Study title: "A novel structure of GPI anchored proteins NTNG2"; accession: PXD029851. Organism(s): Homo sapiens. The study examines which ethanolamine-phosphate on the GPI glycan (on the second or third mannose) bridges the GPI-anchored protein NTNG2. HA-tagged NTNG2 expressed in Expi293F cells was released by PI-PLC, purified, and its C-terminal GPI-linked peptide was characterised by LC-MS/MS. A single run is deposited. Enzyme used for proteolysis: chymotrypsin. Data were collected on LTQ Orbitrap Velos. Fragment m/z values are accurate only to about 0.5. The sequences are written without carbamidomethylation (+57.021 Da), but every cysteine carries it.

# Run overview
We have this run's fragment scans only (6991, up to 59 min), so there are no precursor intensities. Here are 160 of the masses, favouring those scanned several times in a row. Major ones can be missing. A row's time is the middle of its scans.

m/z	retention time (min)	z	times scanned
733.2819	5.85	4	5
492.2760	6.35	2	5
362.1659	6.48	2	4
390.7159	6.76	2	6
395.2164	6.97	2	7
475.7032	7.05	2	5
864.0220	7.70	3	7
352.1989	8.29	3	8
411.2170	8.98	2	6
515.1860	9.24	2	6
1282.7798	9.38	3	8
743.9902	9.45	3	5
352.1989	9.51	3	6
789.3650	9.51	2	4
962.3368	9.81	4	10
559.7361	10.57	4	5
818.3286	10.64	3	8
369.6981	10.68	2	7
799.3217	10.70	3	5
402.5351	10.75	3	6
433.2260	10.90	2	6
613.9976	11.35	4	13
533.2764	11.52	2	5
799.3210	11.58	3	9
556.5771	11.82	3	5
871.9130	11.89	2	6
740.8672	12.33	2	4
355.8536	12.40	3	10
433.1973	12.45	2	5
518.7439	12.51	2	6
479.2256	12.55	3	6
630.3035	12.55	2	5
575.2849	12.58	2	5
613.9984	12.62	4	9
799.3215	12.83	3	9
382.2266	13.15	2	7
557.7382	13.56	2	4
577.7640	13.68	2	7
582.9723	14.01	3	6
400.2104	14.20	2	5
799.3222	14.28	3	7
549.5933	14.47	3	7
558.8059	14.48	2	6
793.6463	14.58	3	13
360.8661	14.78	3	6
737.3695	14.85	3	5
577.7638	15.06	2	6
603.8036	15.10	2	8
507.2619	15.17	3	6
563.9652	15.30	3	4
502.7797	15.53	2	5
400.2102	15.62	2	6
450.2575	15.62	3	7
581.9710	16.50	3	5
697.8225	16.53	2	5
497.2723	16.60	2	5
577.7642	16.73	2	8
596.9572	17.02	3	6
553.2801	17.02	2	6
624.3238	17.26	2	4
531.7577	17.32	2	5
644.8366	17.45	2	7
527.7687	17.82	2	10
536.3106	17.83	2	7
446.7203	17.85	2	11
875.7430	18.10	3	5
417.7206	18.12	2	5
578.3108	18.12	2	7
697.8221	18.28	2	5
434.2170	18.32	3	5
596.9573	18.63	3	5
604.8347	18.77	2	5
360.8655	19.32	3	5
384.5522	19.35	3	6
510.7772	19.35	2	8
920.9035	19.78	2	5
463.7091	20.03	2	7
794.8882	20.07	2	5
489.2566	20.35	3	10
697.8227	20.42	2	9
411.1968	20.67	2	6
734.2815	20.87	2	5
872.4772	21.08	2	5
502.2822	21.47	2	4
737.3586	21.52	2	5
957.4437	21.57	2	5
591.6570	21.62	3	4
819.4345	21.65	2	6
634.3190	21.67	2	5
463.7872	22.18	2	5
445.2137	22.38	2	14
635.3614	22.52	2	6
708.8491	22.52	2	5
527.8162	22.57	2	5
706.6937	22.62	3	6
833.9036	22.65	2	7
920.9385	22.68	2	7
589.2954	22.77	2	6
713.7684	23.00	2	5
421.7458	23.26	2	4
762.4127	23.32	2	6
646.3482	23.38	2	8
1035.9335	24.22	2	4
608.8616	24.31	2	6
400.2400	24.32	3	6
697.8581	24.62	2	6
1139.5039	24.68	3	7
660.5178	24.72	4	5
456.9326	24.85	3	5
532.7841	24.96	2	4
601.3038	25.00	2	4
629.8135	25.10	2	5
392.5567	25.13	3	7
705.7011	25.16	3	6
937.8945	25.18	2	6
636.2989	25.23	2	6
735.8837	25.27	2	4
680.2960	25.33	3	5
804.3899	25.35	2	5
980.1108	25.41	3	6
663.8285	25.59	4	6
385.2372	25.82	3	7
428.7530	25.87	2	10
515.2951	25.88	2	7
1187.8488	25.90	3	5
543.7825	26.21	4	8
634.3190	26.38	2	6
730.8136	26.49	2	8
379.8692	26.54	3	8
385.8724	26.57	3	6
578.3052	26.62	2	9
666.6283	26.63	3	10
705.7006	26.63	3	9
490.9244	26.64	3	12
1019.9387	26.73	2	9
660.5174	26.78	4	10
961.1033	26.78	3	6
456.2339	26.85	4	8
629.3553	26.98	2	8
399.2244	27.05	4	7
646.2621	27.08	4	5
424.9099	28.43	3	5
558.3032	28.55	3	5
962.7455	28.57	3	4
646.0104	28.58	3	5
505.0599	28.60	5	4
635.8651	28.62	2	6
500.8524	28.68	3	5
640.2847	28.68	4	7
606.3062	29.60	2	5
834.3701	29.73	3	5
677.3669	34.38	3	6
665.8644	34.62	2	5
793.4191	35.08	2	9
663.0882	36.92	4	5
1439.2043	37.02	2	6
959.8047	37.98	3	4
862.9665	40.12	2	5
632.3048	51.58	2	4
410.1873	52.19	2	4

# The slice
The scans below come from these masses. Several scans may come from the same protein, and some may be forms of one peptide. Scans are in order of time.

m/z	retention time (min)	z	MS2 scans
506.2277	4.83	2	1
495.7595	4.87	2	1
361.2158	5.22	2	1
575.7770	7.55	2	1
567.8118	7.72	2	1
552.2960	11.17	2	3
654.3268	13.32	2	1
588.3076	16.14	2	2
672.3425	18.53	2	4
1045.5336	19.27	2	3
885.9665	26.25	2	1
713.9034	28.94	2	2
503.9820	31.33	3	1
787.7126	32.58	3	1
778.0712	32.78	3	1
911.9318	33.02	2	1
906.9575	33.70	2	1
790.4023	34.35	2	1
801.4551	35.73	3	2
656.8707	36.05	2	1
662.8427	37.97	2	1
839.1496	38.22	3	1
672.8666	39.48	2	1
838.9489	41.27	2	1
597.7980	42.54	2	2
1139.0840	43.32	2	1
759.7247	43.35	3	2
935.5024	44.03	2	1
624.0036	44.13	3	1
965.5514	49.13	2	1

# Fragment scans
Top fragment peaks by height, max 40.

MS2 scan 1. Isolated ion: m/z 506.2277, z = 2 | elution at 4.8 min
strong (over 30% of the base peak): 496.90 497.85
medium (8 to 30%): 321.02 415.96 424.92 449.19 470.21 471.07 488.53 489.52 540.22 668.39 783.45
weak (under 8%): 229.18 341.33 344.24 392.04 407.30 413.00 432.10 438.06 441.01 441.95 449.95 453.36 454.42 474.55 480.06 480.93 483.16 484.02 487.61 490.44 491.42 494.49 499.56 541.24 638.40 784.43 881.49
Peak assignments:
mz,ion
229.18,b2+
344.24,b3+
415.96,b7++
449.19,y7++
453.36,y3+
454.42,y3+ iso1
496.90,parent-H2O++
540.22,y4+
668.39,y5+
783.45,y6+
784.43,y6+ iso1
Ranked matches:
#1 NNDKSRDY (prob. 0.99)

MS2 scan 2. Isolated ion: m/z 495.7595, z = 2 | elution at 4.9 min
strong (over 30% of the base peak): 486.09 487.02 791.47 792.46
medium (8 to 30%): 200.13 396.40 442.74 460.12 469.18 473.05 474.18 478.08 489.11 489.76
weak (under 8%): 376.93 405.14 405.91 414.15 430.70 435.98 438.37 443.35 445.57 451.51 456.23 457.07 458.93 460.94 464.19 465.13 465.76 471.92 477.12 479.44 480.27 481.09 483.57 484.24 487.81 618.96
Peak assignments:
mz,ion
200.13,b2+
396.40,y7++ or b8-H2O++
460.12,y8++
487.02,parent-H2O++
791.47,y7+
792.46,y7+ iso1
Ranked matches:
#1 AKPRNQGGY (prob. 0.99)

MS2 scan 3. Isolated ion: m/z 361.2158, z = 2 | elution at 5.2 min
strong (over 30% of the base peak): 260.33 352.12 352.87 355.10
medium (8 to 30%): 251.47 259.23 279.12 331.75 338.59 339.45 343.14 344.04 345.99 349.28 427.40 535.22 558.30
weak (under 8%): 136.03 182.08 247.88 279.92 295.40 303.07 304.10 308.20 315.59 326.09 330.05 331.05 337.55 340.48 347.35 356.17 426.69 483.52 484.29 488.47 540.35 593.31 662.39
Peak assignments: none made
Ranked matches: unidentified

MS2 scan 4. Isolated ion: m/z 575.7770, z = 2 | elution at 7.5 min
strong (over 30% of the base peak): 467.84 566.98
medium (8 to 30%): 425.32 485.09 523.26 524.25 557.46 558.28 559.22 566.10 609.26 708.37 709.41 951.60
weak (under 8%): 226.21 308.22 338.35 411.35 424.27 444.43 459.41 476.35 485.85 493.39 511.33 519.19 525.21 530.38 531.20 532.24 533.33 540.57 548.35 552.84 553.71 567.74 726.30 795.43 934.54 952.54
Peak assignments:
mz,ion
338.35,y2+
424.27,b4-H2O+
425.32,y3+
467.84,y8++
511.33,y9++
524.25,y4+
525.21,y4+ iso1
566.98,parent-H2O++
609.26,b6-H2O+
708.37,b7-H2O+
709.41,y6+
726.30,b7+
795.43,b8-H2O+
934.54,y8+
951.60,b9-H2O+
Ranked matches:
#1 ESPQGQVSRY (prob. 0.99)

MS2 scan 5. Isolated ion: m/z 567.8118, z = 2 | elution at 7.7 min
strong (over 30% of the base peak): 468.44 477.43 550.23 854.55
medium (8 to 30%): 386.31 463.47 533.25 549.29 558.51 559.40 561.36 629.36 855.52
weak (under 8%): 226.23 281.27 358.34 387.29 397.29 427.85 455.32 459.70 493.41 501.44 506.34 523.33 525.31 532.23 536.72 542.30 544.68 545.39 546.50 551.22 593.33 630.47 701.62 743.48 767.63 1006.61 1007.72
Peak assignments:
mz,ion
281.27,y2+
468.44,b9-H2O++
477.43,b9++
506.34,y4+
525.31,b5-NH3+
542.30,b5+
558.51,parent-H2O++
593.33,y5+
629.36,b6+
630.47,b6+ iso1
854.55,b8+
855.52,b8+ iso1
1006.61,y9+
1007.72,y9+ iso1
Ranked matches:
#1 KGQEVSPKVY (prob. 0.99)

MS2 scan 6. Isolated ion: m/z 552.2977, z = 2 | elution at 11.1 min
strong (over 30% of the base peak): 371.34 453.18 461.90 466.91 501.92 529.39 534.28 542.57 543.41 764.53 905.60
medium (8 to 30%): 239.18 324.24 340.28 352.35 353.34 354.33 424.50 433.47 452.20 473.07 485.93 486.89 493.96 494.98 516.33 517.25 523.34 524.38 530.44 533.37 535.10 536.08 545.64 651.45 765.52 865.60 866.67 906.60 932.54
Peak assignments:
mz,ion
239.18,y2+
340.28,y3+
433.47,b8++
461.90,b9++
501.92,y9++
523.34,b5+
543.41,parent-H2O++
651.45,b6+
764.53,b7+
765.52,b7+ iso1
865.60,b8+
866.67,b8+ iso1
905.60,y8+
906.60,y8+ iso1
Ranked matches:
#1 TPPRAQITGY (prob. 0.99)

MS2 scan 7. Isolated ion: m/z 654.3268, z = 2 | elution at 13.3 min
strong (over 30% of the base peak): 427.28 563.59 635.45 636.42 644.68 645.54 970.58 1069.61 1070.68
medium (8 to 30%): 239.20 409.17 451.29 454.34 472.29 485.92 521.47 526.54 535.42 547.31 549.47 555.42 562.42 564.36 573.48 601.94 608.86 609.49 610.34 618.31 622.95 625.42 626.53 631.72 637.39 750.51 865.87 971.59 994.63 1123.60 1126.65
Peak assignments:
mz,ion
239.20,y2+
451.29,y4+
485.92,b9++
535.42,b10++
562.42,y5-NH3+ or y10++
636.42,y6+
637.39,y6+ iso1
645.54,parent-H2O++
750.51,y7+
970.58,b9+
971.59,b9+ iso1
994.63,y9+
1069.61,b10+
1070.68,b10+ iso1
1123.60,y10+
1126.65,b11+
Ranked matches:
#1 IAEDENGKIVGY (prob. 0.99)

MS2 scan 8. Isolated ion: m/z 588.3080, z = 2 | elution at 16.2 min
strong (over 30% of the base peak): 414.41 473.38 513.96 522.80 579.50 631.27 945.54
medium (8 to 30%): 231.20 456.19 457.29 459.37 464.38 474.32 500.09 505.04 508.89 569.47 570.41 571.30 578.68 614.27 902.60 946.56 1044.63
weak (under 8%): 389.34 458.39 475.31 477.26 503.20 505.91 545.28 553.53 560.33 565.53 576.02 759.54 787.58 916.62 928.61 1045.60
Peak assignments:
mz,ion
231.20,y2+
389.34,b3+
473.38,b9++
503.20,b4+
522.80,b10++
560.33,b5+
579.50,parent-H2O++
614.27,b6-NH3+
631.27,b6+
759.54,b7+
787.58,y8+
902.60,y9+
928.61,b9-NH3+
945.54,b9+
946.56,b9+ iso1
1044.63,b10+
1045.60,b10+ iso1
Ranked matches:
#1 CLDNGAKSVVL (prob. 0.99)

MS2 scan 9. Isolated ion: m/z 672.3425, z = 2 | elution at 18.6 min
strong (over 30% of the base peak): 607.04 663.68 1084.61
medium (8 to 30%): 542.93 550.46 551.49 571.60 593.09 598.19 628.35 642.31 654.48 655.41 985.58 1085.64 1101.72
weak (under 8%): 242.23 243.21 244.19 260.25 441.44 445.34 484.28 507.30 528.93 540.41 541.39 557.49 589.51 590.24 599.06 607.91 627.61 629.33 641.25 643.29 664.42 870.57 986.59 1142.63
Peak assignments:
mz,ion
242.23,y2-H2O+
260.25,y2+
542.93,b9++
607.04,b10++ or y10-H2O++
627.61,b5+
663.68,parent-H2O++
870.57,b7+
985.58,b8+
1084.61,b9+
1085.64,b9+ iso1
Ranked matches:
#1 IDELRNEDVQL (prob. 0.99)

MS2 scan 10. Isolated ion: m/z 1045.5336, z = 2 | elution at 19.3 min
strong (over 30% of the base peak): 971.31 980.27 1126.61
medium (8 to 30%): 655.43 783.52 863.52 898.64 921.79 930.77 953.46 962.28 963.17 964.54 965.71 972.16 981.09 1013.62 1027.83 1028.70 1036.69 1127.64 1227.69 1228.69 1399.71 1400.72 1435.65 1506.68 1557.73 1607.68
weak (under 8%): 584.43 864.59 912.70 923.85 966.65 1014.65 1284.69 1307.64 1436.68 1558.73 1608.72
Peak assignments:
mz,ion
584.43,b6+
655.43,b7+
783.52,b8+
863.52,y9+
864.59,y9+ iso1
898.64,b9+
930.77,b19++
953.46,y19++
964.54,y10+
965.71,y10+ iso1
980.27,b20++ or y20-H2O++
1013.62,b10+
1014.65,b10+ iso1
1036.69,parent-H2O++
1126.61,b11+
1127.64,b11+ iso1
1227.69,b12+
1228.69,b12+ iso1
1284.69,b13+
1307.64,y13+
1399.71,b14+
1400.72,b14+ iso1
1435.65,y14+
1436.68,y14+ iso1
1506.68,y15+
1557.73,b16+
1558.73,b16+ iso1
1607.68,y16+
1608.72,y16+ iso1
Ranked matches:
#1 IAKVATAQDDITGDGTTSNVL (prob. 0.99)

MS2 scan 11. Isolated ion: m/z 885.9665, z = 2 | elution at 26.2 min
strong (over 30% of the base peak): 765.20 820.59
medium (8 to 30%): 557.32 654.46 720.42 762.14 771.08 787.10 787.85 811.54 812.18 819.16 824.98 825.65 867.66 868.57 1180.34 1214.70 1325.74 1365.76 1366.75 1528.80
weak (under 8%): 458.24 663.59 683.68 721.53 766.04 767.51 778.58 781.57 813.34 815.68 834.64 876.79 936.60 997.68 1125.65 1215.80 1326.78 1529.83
Peak assignments:
mz,ion
458.24,b4+
557.32,b5+
654.46,b6+
663.59,b12++
762.14,b14-H2O++
767.51,b7+
771.08,b14++
820.59,b15++
868.57,b8+
997.68,b9+
1125.65,b10+
1214.70,y11+
1215.80,y11+ iso1
1325.74,b12+
1326.78,b12+ iso1
Ranked matches:
#1 RGEDVPLTEQTVSQVL (prob. 0.99)

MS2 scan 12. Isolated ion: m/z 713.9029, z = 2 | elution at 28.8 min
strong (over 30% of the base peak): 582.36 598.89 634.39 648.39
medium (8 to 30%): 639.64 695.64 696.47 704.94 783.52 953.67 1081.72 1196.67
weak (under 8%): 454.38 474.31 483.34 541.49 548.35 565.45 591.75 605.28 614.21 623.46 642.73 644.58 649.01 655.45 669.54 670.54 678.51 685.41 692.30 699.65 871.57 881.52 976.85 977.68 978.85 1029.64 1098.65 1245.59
Peak assignments:
mz,ion
474.31,y4+
598.89,b12++
639.64,b13-H2O++
648.39,b13++
678.51,y13++
704.94,parent-H2O++
783.52,b8+
871.57,y8+
953.67,b10+
1029.64,y10+
1081.72,b11+
1196.67,b12+
Ranked matches:
#1 AVNISAARGLQDVL (prob. 0.99)

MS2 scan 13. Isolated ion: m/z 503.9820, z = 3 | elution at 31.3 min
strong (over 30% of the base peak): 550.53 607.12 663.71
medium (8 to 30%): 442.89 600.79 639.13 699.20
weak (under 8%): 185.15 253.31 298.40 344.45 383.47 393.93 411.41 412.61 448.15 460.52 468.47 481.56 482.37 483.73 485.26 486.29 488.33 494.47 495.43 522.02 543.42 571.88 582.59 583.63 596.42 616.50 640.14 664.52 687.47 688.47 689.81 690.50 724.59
Peak assignments:
mz,ion
185.15,b2+
298.40,b3+
393.93,y7++
411.41,b4+
442.89,y13+++
522.02,y10++
550.53,y11++
596.42,b7+
607.12,y12++
616.50,y5+
663.71,y13++
687.47,y6+
688.47,y6+ iso1
699.20,y14++
724.59,b8+
Ranked matches:
#1 LAILGGAKVADKIQL (prob. 0.99)

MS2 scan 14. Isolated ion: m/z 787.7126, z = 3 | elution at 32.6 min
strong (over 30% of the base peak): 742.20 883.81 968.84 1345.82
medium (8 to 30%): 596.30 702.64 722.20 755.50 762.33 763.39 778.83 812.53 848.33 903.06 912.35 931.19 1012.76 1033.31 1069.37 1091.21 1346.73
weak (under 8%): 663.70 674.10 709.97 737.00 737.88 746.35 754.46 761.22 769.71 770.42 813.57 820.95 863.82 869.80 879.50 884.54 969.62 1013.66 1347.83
Peak assignments: none made
Ranked matches: no confident match

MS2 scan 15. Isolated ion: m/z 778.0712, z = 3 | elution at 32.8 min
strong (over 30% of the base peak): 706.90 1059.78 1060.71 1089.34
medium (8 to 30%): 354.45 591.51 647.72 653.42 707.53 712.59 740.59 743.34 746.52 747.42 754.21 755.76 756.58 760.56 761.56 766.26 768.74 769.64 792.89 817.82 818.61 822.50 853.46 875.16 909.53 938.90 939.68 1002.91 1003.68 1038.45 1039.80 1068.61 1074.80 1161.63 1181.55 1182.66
Peak assignments:
mz,ion
354.45,y3+ or y6++
591.51,b12++
707.53,y6+
712.59,b14++
740.59,b7+
822.50,y7+
909.53,y8+
1038.45,y9+
1039.80,b20++
1068.61,b11+
1074.80,y20++
1089.34,b21++
1181.55,b12+
1182.66,b12+ iso1
Ranked matches:
#1 LAVDEIVDGGVILESDPQQVVH (prob. 0.90)

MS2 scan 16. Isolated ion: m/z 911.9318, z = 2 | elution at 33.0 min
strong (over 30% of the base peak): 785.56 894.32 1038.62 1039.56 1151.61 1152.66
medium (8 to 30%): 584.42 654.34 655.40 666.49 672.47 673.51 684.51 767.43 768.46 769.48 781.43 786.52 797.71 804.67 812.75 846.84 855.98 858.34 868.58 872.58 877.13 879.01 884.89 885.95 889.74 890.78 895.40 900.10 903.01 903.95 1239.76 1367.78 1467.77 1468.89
Peak assignments:
mz,ion
584.42,y5+
672.47,b6+
673.51,b6+ iso1
767.43,b7-H2O+
785.56,b7+
786.52,b7+ iso1
903.01,parent-H2O++
1038.62,y9+
1039.56,y9+ iso1
1151.61,y10+
1152.66,y10+ iso1
1239.76,b11+
1367.78,y12+
1467.77,b13+
Ranked matches:
#1 EVNISELPDEIDISSY (prob. 0.90)

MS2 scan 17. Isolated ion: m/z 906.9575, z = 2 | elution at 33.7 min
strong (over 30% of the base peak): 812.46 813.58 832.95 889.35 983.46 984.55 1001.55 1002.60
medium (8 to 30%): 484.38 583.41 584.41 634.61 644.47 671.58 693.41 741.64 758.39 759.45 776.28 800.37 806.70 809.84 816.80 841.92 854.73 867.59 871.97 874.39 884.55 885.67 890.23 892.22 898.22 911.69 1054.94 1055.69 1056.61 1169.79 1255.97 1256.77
Peak assignments:
mz,ion
644.47,y6+
758.39,b7+
812.46,y8+
813.58,y8+ iso1
884.55,b9-H2O+
898.22,parent-H2O++
911.69,y9+
983.46,b10-H2O+
1001.55,b10+
1002.60,b10+ iso1
1055.69,y11+
1056.61,y11+ iso1
1169.79,b12+
Ranked matches:
#1 GLEEESLGSVPAPACALL (prob. 0.90)

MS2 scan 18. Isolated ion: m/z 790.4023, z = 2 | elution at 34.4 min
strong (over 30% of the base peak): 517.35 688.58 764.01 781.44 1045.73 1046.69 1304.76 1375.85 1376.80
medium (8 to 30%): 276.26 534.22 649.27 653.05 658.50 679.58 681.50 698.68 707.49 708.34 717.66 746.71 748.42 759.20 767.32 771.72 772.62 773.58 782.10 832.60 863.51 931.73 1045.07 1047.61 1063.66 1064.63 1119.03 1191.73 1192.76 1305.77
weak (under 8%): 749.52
Peak assignments:
mz,ion
276.26,y2+
517.35,y4+
649.27,b6+
653.05,b12++
681.50,y12++
688.58,b13++
717.66,y6+
748.42,b7+
749.52,b7+ iso1
781.44,parent-H2O++
832.60,y7+
863.51,b8+
931.73,y8+
1046.69,y9+
1047.61,y9+ iso1
1063.66,b10+
1064.63,b10+ iso1
1191.73,b11+
1192.76,b11+ iso1
1304.76,b12+
1305.77,b12+ iso1
1375.85,b13+
1376.80,b13+ iso1
Ranked matches:
#1 AFTDVDVDSIKIAW (prob. 0.99)

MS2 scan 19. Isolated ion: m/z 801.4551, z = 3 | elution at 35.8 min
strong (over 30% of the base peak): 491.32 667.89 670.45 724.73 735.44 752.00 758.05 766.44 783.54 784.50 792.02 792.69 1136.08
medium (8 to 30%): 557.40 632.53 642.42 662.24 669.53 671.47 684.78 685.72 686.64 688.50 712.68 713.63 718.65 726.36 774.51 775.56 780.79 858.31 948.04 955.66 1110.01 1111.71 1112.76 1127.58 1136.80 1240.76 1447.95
Peak assignments:
mz,ion
632.53,b15++
667.89,b16++
688.50,y8+
724.73,b17++
792.69,b19-H2O++
858.31,b20++
955.66,y11+
1110.01,y26++
1136.08,b27++
1447.95,b17+
Ranked matches:
#1 AIPSAAAAAAAAGRIAIPGLAGAGNSVL (prob. 0.90)

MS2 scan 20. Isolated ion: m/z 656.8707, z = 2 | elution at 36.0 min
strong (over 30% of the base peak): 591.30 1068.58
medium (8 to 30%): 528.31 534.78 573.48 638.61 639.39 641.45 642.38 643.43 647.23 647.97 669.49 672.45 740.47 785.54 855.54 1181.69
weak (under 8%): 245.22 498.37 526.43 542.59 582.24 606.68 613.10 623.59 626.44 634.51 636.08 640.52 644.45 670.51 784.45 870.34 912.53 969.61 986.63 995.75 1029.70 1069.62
Against scan 15, the neutral mass is about 1019.46 Da lighter. The peaks in common include scan 15's b7+, b11+ and b12+.
Peak assignments:
mz,ion
245.22,y2+
528.31,b5+
573.48,y6+
641.45,b6+
647.97,parent-H2O++
672.45,y7+
740.47,b7+
785.54,y8+
855.54,b8+
912.53,b9+
969.61,b10+
1029.70,y10+
1068.58,b11+
1069.62,b11+ iso1
1181.69,b12+
Ranked matches:
#1 LAVDEIVDGGVIL (prob. 0.99)

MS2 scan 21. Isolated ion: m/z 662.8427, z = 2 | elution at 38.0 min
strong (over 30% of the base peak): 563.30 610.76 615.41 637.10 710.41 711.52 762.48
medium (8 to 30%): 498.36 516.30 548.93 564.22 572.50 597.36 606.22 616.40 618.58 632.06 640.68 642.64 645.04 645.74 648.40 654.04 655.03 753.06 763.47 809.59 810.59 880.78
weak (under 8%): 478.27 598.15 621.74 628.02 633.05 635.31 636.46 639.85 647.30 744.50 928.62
Peak assignments:
mz,ion
498.36,b5-H2O+
516.30,b5+
563.30,y5+
564.22,y5+ iso1
597.36,b6-H2O+
615.41,b6+
616.40,b6+ iso1
654.04,parent-H2O++
710.41,y6+
744.50,b7-H2O+
762.48,b7+
763.47,b7+ iso1
809.59,y7+
810.59,y7+ iso1
Ranked matches:
#1 SLLSDVFPGVQY (prob. 0.90)

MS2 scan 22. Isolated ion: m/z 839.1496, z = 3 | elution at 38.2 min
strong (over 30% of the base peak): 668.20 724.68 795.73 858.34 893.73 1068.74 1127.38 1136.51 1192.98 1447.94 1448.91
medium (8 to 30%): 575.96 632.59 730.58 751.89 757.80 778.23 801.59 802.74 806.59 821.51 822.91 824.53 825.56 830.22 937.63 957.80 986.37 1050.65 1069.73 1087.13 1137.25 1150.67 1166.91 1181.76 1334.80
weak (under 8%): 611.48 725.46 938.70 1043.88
Against scan 19, the neutral mass is about 113.08 Da heavier. The peaks in common include that scan's b15++, b16++, b17+, b17++, b20++ and b27++. Shifted by that mass: scan 19's y8+ to 801.59 (y9+ here), y11+ to 1068.74 (y12+ here).
Peak assignments:
mz,ion
575.96,b14++
632.59,b15++
668.20,b16++
724.68,b17++
730.58,y8+
801.59,y9+
802.74,y9+ iso1
858.34,b20++
893.73,b21++
937.63,b12+
938.70,b12+ iso1
957.80,b23++
986.37,b24++
1050.65,y12-H2O+
1068.74,y12+
1069.73,y12+ iso1
1127.38,b27-H2O++
1136.51,b27++
1150.67,b14+
1181.76,y13+
1192.98,b28++
1334.80,b16+
1447.94,b17+
1448.91,b17+ iso1
Ranked matches:
#1 AIPSAAAAAAAAGRIAIPGLAGAGNSVLL (prob. 0.99)

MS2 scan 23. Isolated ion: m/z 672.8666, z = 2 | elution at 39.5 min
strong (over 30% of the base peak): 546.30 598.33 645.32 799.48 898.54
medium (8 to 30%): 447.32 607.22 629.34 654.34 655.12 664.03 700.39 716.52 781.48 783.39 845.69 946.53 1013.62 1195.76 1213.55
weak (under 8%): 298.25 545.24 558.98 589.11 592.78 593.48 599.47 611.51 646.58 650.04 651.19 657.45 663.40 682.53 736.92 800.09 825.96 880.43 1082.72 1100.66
Peak assignments:
mz,ion
447.32,y4+
546.30,y5+
629.34,b6+
645.32,y6+
664.03,parent-H2O++
682.53,b7-H2O+
700.39,b7+
716.52,y7+
781.48,b8-H2O+
799.48,b8+
845.69,y8+
880.43,b9-H2O+
898.54,b9+
946.53,y9+
1013.62,b10+
1082.72,b11-H2O+
1100.66,b11+
1195.76,b12-H2O+
1213.55,b12+
Ranked matches:
#1 ADVLTEAVVDSIL (prob. 0.99)

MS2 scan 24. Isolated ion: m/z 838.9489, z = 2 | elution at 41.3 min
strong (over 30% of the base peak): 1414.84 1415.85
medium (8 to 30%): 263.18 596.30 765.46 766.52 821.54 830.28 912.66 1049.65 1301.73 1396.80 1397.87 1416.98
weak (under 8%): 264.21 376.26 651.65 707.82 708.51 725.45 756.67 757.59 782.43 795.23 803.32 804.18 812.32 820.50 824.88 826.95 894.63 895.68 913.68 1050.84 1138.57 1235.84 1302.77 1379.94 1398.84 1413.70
Peak assignments:
mz,ion
263.18,y2+
376.26,y3+
765.46,y6+
766.52,y6+ iso1
782.43,b9-NH3+
830.28,parent-H2O++
894.63,b10-H2O+
895.68,b10-NH3+
912.66,b10+
913.68,b10+ iso1
1049.65,y9+
1050.84,y9+ iso1
1138.57,b12+
1235.84,y11+
1301.73,b13+
1302.77,b13+ iso1
1396.80,b14-H2O+
1397.87,b14-H2O+ iso1
1414.84,b14+
1415.85,b14+ iso1
Ranked matches:
#1 ALGSISVGNLPEYLPF (prob. 0.90)

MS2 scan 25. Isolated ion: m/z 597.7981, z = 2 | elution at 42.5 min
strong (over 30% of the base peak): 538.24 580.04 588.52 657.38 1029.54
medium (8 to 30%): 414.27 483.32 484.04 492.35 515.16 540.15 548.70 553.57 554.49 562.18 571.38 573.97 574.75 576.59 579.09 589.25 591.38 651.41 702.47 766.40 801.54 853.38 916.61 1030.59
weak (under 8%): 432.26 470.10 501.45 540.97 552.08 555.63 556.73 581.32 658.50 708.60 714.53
Peak assignments:
mz,ion
538.24,y5+
588.52,parent-H2O++
651.41,y6+
657.38,b6+
658.50,b6+ iso1
714.53,b7+
766.40,y7+
801.54,b8+
853.38,y8+
1029.54,b10+
1030.59,b10+ iso1
Ranked matches:
#1 DLLSDLGSDIF (prob. 0.99)

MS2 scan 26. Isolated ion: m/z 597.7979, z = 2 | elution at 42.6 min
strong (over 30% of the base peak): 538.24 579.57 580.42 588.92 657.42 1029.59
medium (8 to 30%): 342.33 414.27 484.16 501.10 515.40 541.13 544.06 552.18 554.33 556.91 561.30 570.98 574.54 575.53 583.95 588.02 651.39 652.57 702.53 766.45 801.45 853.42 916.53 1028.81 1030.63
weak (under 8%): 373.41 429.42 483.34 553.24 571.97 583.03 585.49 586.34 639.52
The same precursor as scan 25 and at about the same time. Recurring here: scan 25's b6+, b8+, b10+, y5+, y6+, y7+ and y8+.
Peak assignments:
mz,ion
342.33,b3+
429.42,b4+
538.24,y5+
588.92,parent-H2O++
639.52,b6-H2O+
651.39,y6+
652.57,y6+ iso1
657.42,b6+
766.45,y7+
801.45,b8+
853.42,y8+
916.53,b9+
1029.59,b10+
1030.63,b10+ iso1
Ranked matches:
#1 DLLSDLGSDIF (prob. 0.99)

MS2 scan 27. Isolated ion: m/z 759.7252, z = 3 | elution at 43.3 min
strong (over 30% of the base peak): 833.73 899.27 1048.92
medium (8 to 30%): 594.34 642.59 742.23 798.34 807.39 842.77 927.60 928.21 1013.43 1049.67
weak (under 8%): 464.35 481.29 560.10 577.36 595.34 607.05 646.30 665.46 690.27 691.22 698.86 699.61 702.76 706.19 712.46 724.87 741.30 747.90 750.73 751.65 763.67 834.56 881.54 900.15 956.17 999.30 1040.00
Peak assignments:
mz,ion
481.29,y5+
577.36,y6-NH3+
594.34,y6+
595.34,y6+ iso1
607.05,b11++
642.59,b12++
665.46,y7+
763.67,b14++
798.34,b15-H2O++ or b15-NH3++
807.39,b15++
833.73,b16-H2O++
842.77,b16++
881.54,y9+
899.27,b17++
927.60,b18++ or a9+
956.17,b19++
1013.43,b20++
1048.92,b21++
Ranked matches:
#1 VVDEVSNIVKEAIESAIGGNAY (prob. 0.99)

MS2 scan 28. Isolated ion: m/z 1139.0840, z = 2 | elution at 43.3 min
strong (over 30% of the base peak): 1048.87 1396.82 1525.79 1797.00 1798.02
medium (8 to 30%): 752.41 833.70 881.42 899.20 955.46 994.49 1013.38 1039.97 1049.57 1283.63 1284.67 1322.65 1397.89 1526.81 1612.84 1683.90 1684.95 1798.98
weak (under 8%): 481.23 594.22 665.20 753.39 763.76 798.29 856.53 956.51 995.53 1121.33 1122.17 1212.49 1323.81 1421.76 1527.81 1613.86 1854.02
Same neutral mass as scan 27, at another charge and at about the same time. Recurring here: that scan's b17++, b20++, b21++, y5+, y6+, y7+ and y9+.
Peak assignments:
mz,ion
481.23,y5+
594.22,y6+
665.20,y7+
752.41,y8+
753.39,y8+ iso1
856.53,b8+
881.42,y9+
899.20,b17++
955.46,b9+
956.51,b9+ iso1
994.49,y10+
995.53,y10+ iso1
1013.38,b20++
1048.87,b21++
1283.63,b12+
1284.67,b12+ iso1
1322.65,y13+
1323.81,y13+ iso1
1396.82,b13+
1397.89,b13+ iso1
1421.76,y14+
1525.79,b14+
1526.81,b14+ iso1
1612.84,b15+
1613.86,b15+ iso1
1683.90,b16+
1684.95,b16+ iso1
1797.00,b17+
1798.02,b17+ iso1
1854.02,b18+
Ranked matches:
#1 VVDEVSNIVKEAIESAIGGNAY (prob. 0.99)

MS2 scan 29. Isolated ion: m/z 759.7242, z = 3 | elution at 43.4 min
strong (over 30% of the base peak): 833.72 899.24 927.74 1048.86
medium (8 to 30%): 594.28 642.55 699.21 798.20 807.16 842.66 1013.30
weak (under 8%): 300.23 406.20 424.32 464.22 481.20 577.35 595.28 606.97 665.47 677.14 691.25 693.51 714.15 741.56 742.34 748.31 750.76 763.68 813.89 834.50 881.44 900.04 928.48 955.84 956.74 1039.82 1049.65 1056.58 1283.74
Same neutral mass as scan 28, in a different charge state and at about the same time. The peaks in common include that scan's b12+, b17++, b20++, b21++, y5+, y6+, y7+ and y9+.
Peak assignments:
mz,ion
406.20,y4-H2O+
464.22,y5-NH3+
481.20,y5+
594.28,y6+
595.28,y6+ iso1
606.97,b11++
642.55,b12++
665.47,y7+
699.21,b13++
763.68,b14++
798.20,b15-H2O++
807.16,b15++
833.72,b16-H2O++
842.66,b16++
881.44,y9+
899.24,b17++
927.74,b18++
1013.30,b20++
1048.86,b21++
1283.74,b12+
Ranked matches:
#1 VVDEVSNIVKEAIESAIGGNAY (prob. 0.99)

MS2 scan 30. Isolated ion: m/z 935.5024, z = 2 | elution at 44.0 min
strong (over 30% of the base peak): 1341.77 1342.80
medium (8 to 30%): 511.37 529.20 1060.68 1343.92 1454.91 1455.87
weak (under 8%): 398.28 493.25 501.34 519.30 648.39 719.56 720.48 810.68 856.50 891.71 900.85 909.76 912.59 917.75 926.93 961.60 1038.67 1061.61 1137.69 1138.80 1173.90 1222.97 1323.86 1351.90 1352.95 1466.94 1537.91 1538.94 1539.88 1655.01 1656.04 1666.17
Peak assignments:
mz,ion
398.28,b4-H2O+
511.37,b5-H2O+
519.30,y4+
529.20,b5+
648.39,y5+
719.56,y6+
720.48,y6+ iso1
810.68,b8+
891.71,b9-H2O+
909.76,b9+
961.60,y8+
1038.67,b10+
1060.68,y9+
1061.61,y9+ iso1
1173.90,y10+
1222.97,b12+
1341.77,y12+
1342.80,y12+ iso1
1351.90,b13+
1454.91,y13+
1455.87,y13+ iso1
1466.94,b14+
1537.91,b15+
1538.94,b15+ iso1
1655.01,y15+
1656.04,y15+ iso1
1666.17,b16+
Ranked matches:
#1 SQSLLPAIVELAEDAKW (prob. 0.99)

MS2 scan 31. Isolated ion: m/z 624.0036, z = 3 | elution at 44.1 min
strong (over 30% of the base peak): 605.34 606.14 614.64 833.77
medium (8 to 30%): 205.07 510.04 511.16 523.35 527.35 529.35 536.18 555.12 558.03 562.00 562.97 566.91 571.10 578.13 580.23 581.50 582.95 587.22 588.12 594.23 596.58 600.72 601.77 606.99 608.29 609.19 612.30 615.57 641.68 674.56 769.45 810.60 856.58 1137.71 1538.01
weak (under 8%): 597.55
The same neutral mass as scan 30, in a different charge state and at about the same time. Recurring here: that scan's b5+, b8+ and b15+.
Peak assignments:
mz,ion
205.07,y1+
529.35,b5+
587.22,y10++
608.29,b6-H2O+
609.19,b6-NH3+
612.30,b12++
769.45,b15++
810.60,b8+
833.77,b16++
1538.01,b15+
Ranked matches:
#1 SQSLLPAIVELAEDAKW (prob. 0.90)

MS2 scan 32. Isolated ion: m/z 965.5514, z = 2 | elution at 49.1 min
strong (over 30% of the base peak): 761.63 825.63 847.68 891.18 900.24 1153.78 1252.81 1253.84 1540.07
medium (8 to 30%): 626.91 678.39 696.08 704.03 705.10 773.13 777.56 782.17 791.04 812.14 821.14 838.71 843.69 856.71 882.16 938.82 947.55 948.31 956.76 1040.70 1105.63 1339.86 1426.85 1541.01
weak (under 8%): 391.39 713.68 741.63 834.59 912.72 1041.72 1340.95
Peak assignments:
mz,ion
391.39,y4+
626.91,b11++
678.39,y7+
777.56,y8+
821.14,b15++
825.63,b7+
856.71,b16++
900.24,b17++
912.72,b8+
956.76,parent-H2O++
1040.70,b9+
1041.72,b9+ iso1
1105.63,y11+
1153.78,b10+
1252.81,b11+
1253.84,b11+ iso1
1339.86,b12+
1340.95,b12+ iso1
1426.85,b13+
1540.07,b14+
1541.01,b14+ iso1
Ranked matches:
#1 TNLNRLISQIVSSITASL (prob. 0.99)

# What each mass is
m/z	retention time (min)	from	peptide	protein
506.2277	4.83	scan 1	NNDKSRDY	PTBP1 (or a close relative)
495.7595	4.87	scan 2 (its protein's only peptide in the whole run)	AKPRNQGGY	HNRNPA1 (or a close relative) (rests on one peptide)
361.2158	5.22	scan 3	unknown	-
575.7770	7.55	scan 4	ESPQGQVSRY	FN1
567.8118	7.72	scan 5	KGQEVSPKVY	UCHL1
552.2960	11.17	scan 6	TPPRAQITGY	FN1
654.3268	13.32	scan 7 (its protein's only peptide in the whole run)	IAEDENGKIVGY	NAA10 (rests on one peptide)
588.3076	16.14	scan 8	CLDNGAKSVVL	PGK1
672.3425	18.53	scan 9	IDELRNEDVQL	PPP2R1A (or a close relative)
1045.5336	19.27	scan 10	IAKVATAQDDITGDGTTSNVL	CCT6A
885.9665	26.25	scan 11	RGEDVPLTEQTVSQVL	COPZ1
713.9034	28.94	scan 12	AVNISAARGLQDVL	CCT6A
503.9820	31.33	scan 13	LAILGGAKVADKIQL	PGK1 (or a close relative)
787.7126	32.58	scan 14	unknown	-
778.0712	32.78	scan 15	LAVDEIVDGGVILESDPQQVVH	COPZ1
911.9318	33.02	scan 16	EVNISELPDEIDISSY	DDX39B
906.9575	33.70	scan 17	GLEEESLGSVPAPACALL	UCHL1
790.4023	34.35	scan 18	AFTDVDVDSIKIAW	FN1
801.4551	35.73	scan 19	AIPSAAAAAAAAGRIAIPGLAGAGNSVL	PTBP1
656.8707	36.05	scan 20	LAVDEIVDGGVIL	COPZ1
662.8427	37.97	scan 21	SLLSDVFPGVQY	DYNC1H1
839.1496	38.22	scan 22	AIPSAAAAAAAAGRIAIPGLAGAGNSVLL	PTBP1
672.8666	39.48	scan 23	ADVLTEAVVDSIL	CCT6A
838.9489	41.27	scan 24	ALGSISVGNLPEYLPF	CAND1
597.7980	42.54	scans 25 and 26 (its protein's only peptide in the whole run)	DLLSDLGSDIF	AGFG1 (rests on one peptide)
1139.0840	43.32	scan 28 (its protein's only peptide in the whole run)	VVDEVSNIVKEAIESAIGGNAY	DYNLT1 (rests on one peptide)
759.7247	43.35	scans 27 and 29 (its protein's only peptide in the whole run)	VVDEVSNIVKEAIESAIGGNAY	DYNLT1 (rests on one peptide)
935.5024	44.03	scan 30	SQSLLPAIVELAEDAKW	PPP2R1A (or a close relative)
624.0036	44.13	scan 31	SQSLLPAIVELAEDAKW	PPP2R1A (or a close relative)
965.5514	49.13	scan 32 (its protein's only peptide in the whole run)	TNLNRLISQIVSSITASL	TUBA1B (or a close relative) (rests on one peptide)

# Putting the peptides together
- Scans 1, 19 and 22: 3 peptides of Polypyrimidine tract-binding protein 1 (PTBP1, P26599). These scans cover residues 268-275 and 338-366 of its 557 residues. 1 of the peptides could also come from a close relative.
- Scans 4, 6 and 18: 3 peptides of Fibronectin (FN1, P02751). These scans cover residues 1018-1027 and 1730-1753 of its 2477 residues.
- Scans 5 and 17: 2 peptides of Ubiquitin carboxyl-terminal hydrolase isozyme L1 (UCHL1, P09936). These scans cover residues 33-50 and 71-80 of its 223 residues.
- Scans 8 and 13: 2 peptides of Phosphoglycerate kinase 1 (PGK1, P00558). These scans cover residues 50-60 and 209-223 of its 417 residues. 1 of the peptides could also come from a close relative.
- Scans 9, 30 and 31: 2 peptides of Serine/threonine-protein phosphatase 2A 65 kDa regulatory subunit A alpha isoform (PPP2R1A, P30153). These scans cover residues 17-27 and 401-417 of its 589 residues. Each could also come from a close relative.
- Scans 10, 12 and 23: 3 peptides of T-complex protein 1 subunit zeta (CCT6A, P40227). These scans cover residues 21-34, 77-97 and 165-177 of its 531 residues.
- Scans 11, 15 and 20: 3 peptides of Coatomer subunit zeta-1 (COPZ1, P61923). These scans cover residues 123-144 and 149-164 of its 177 residues.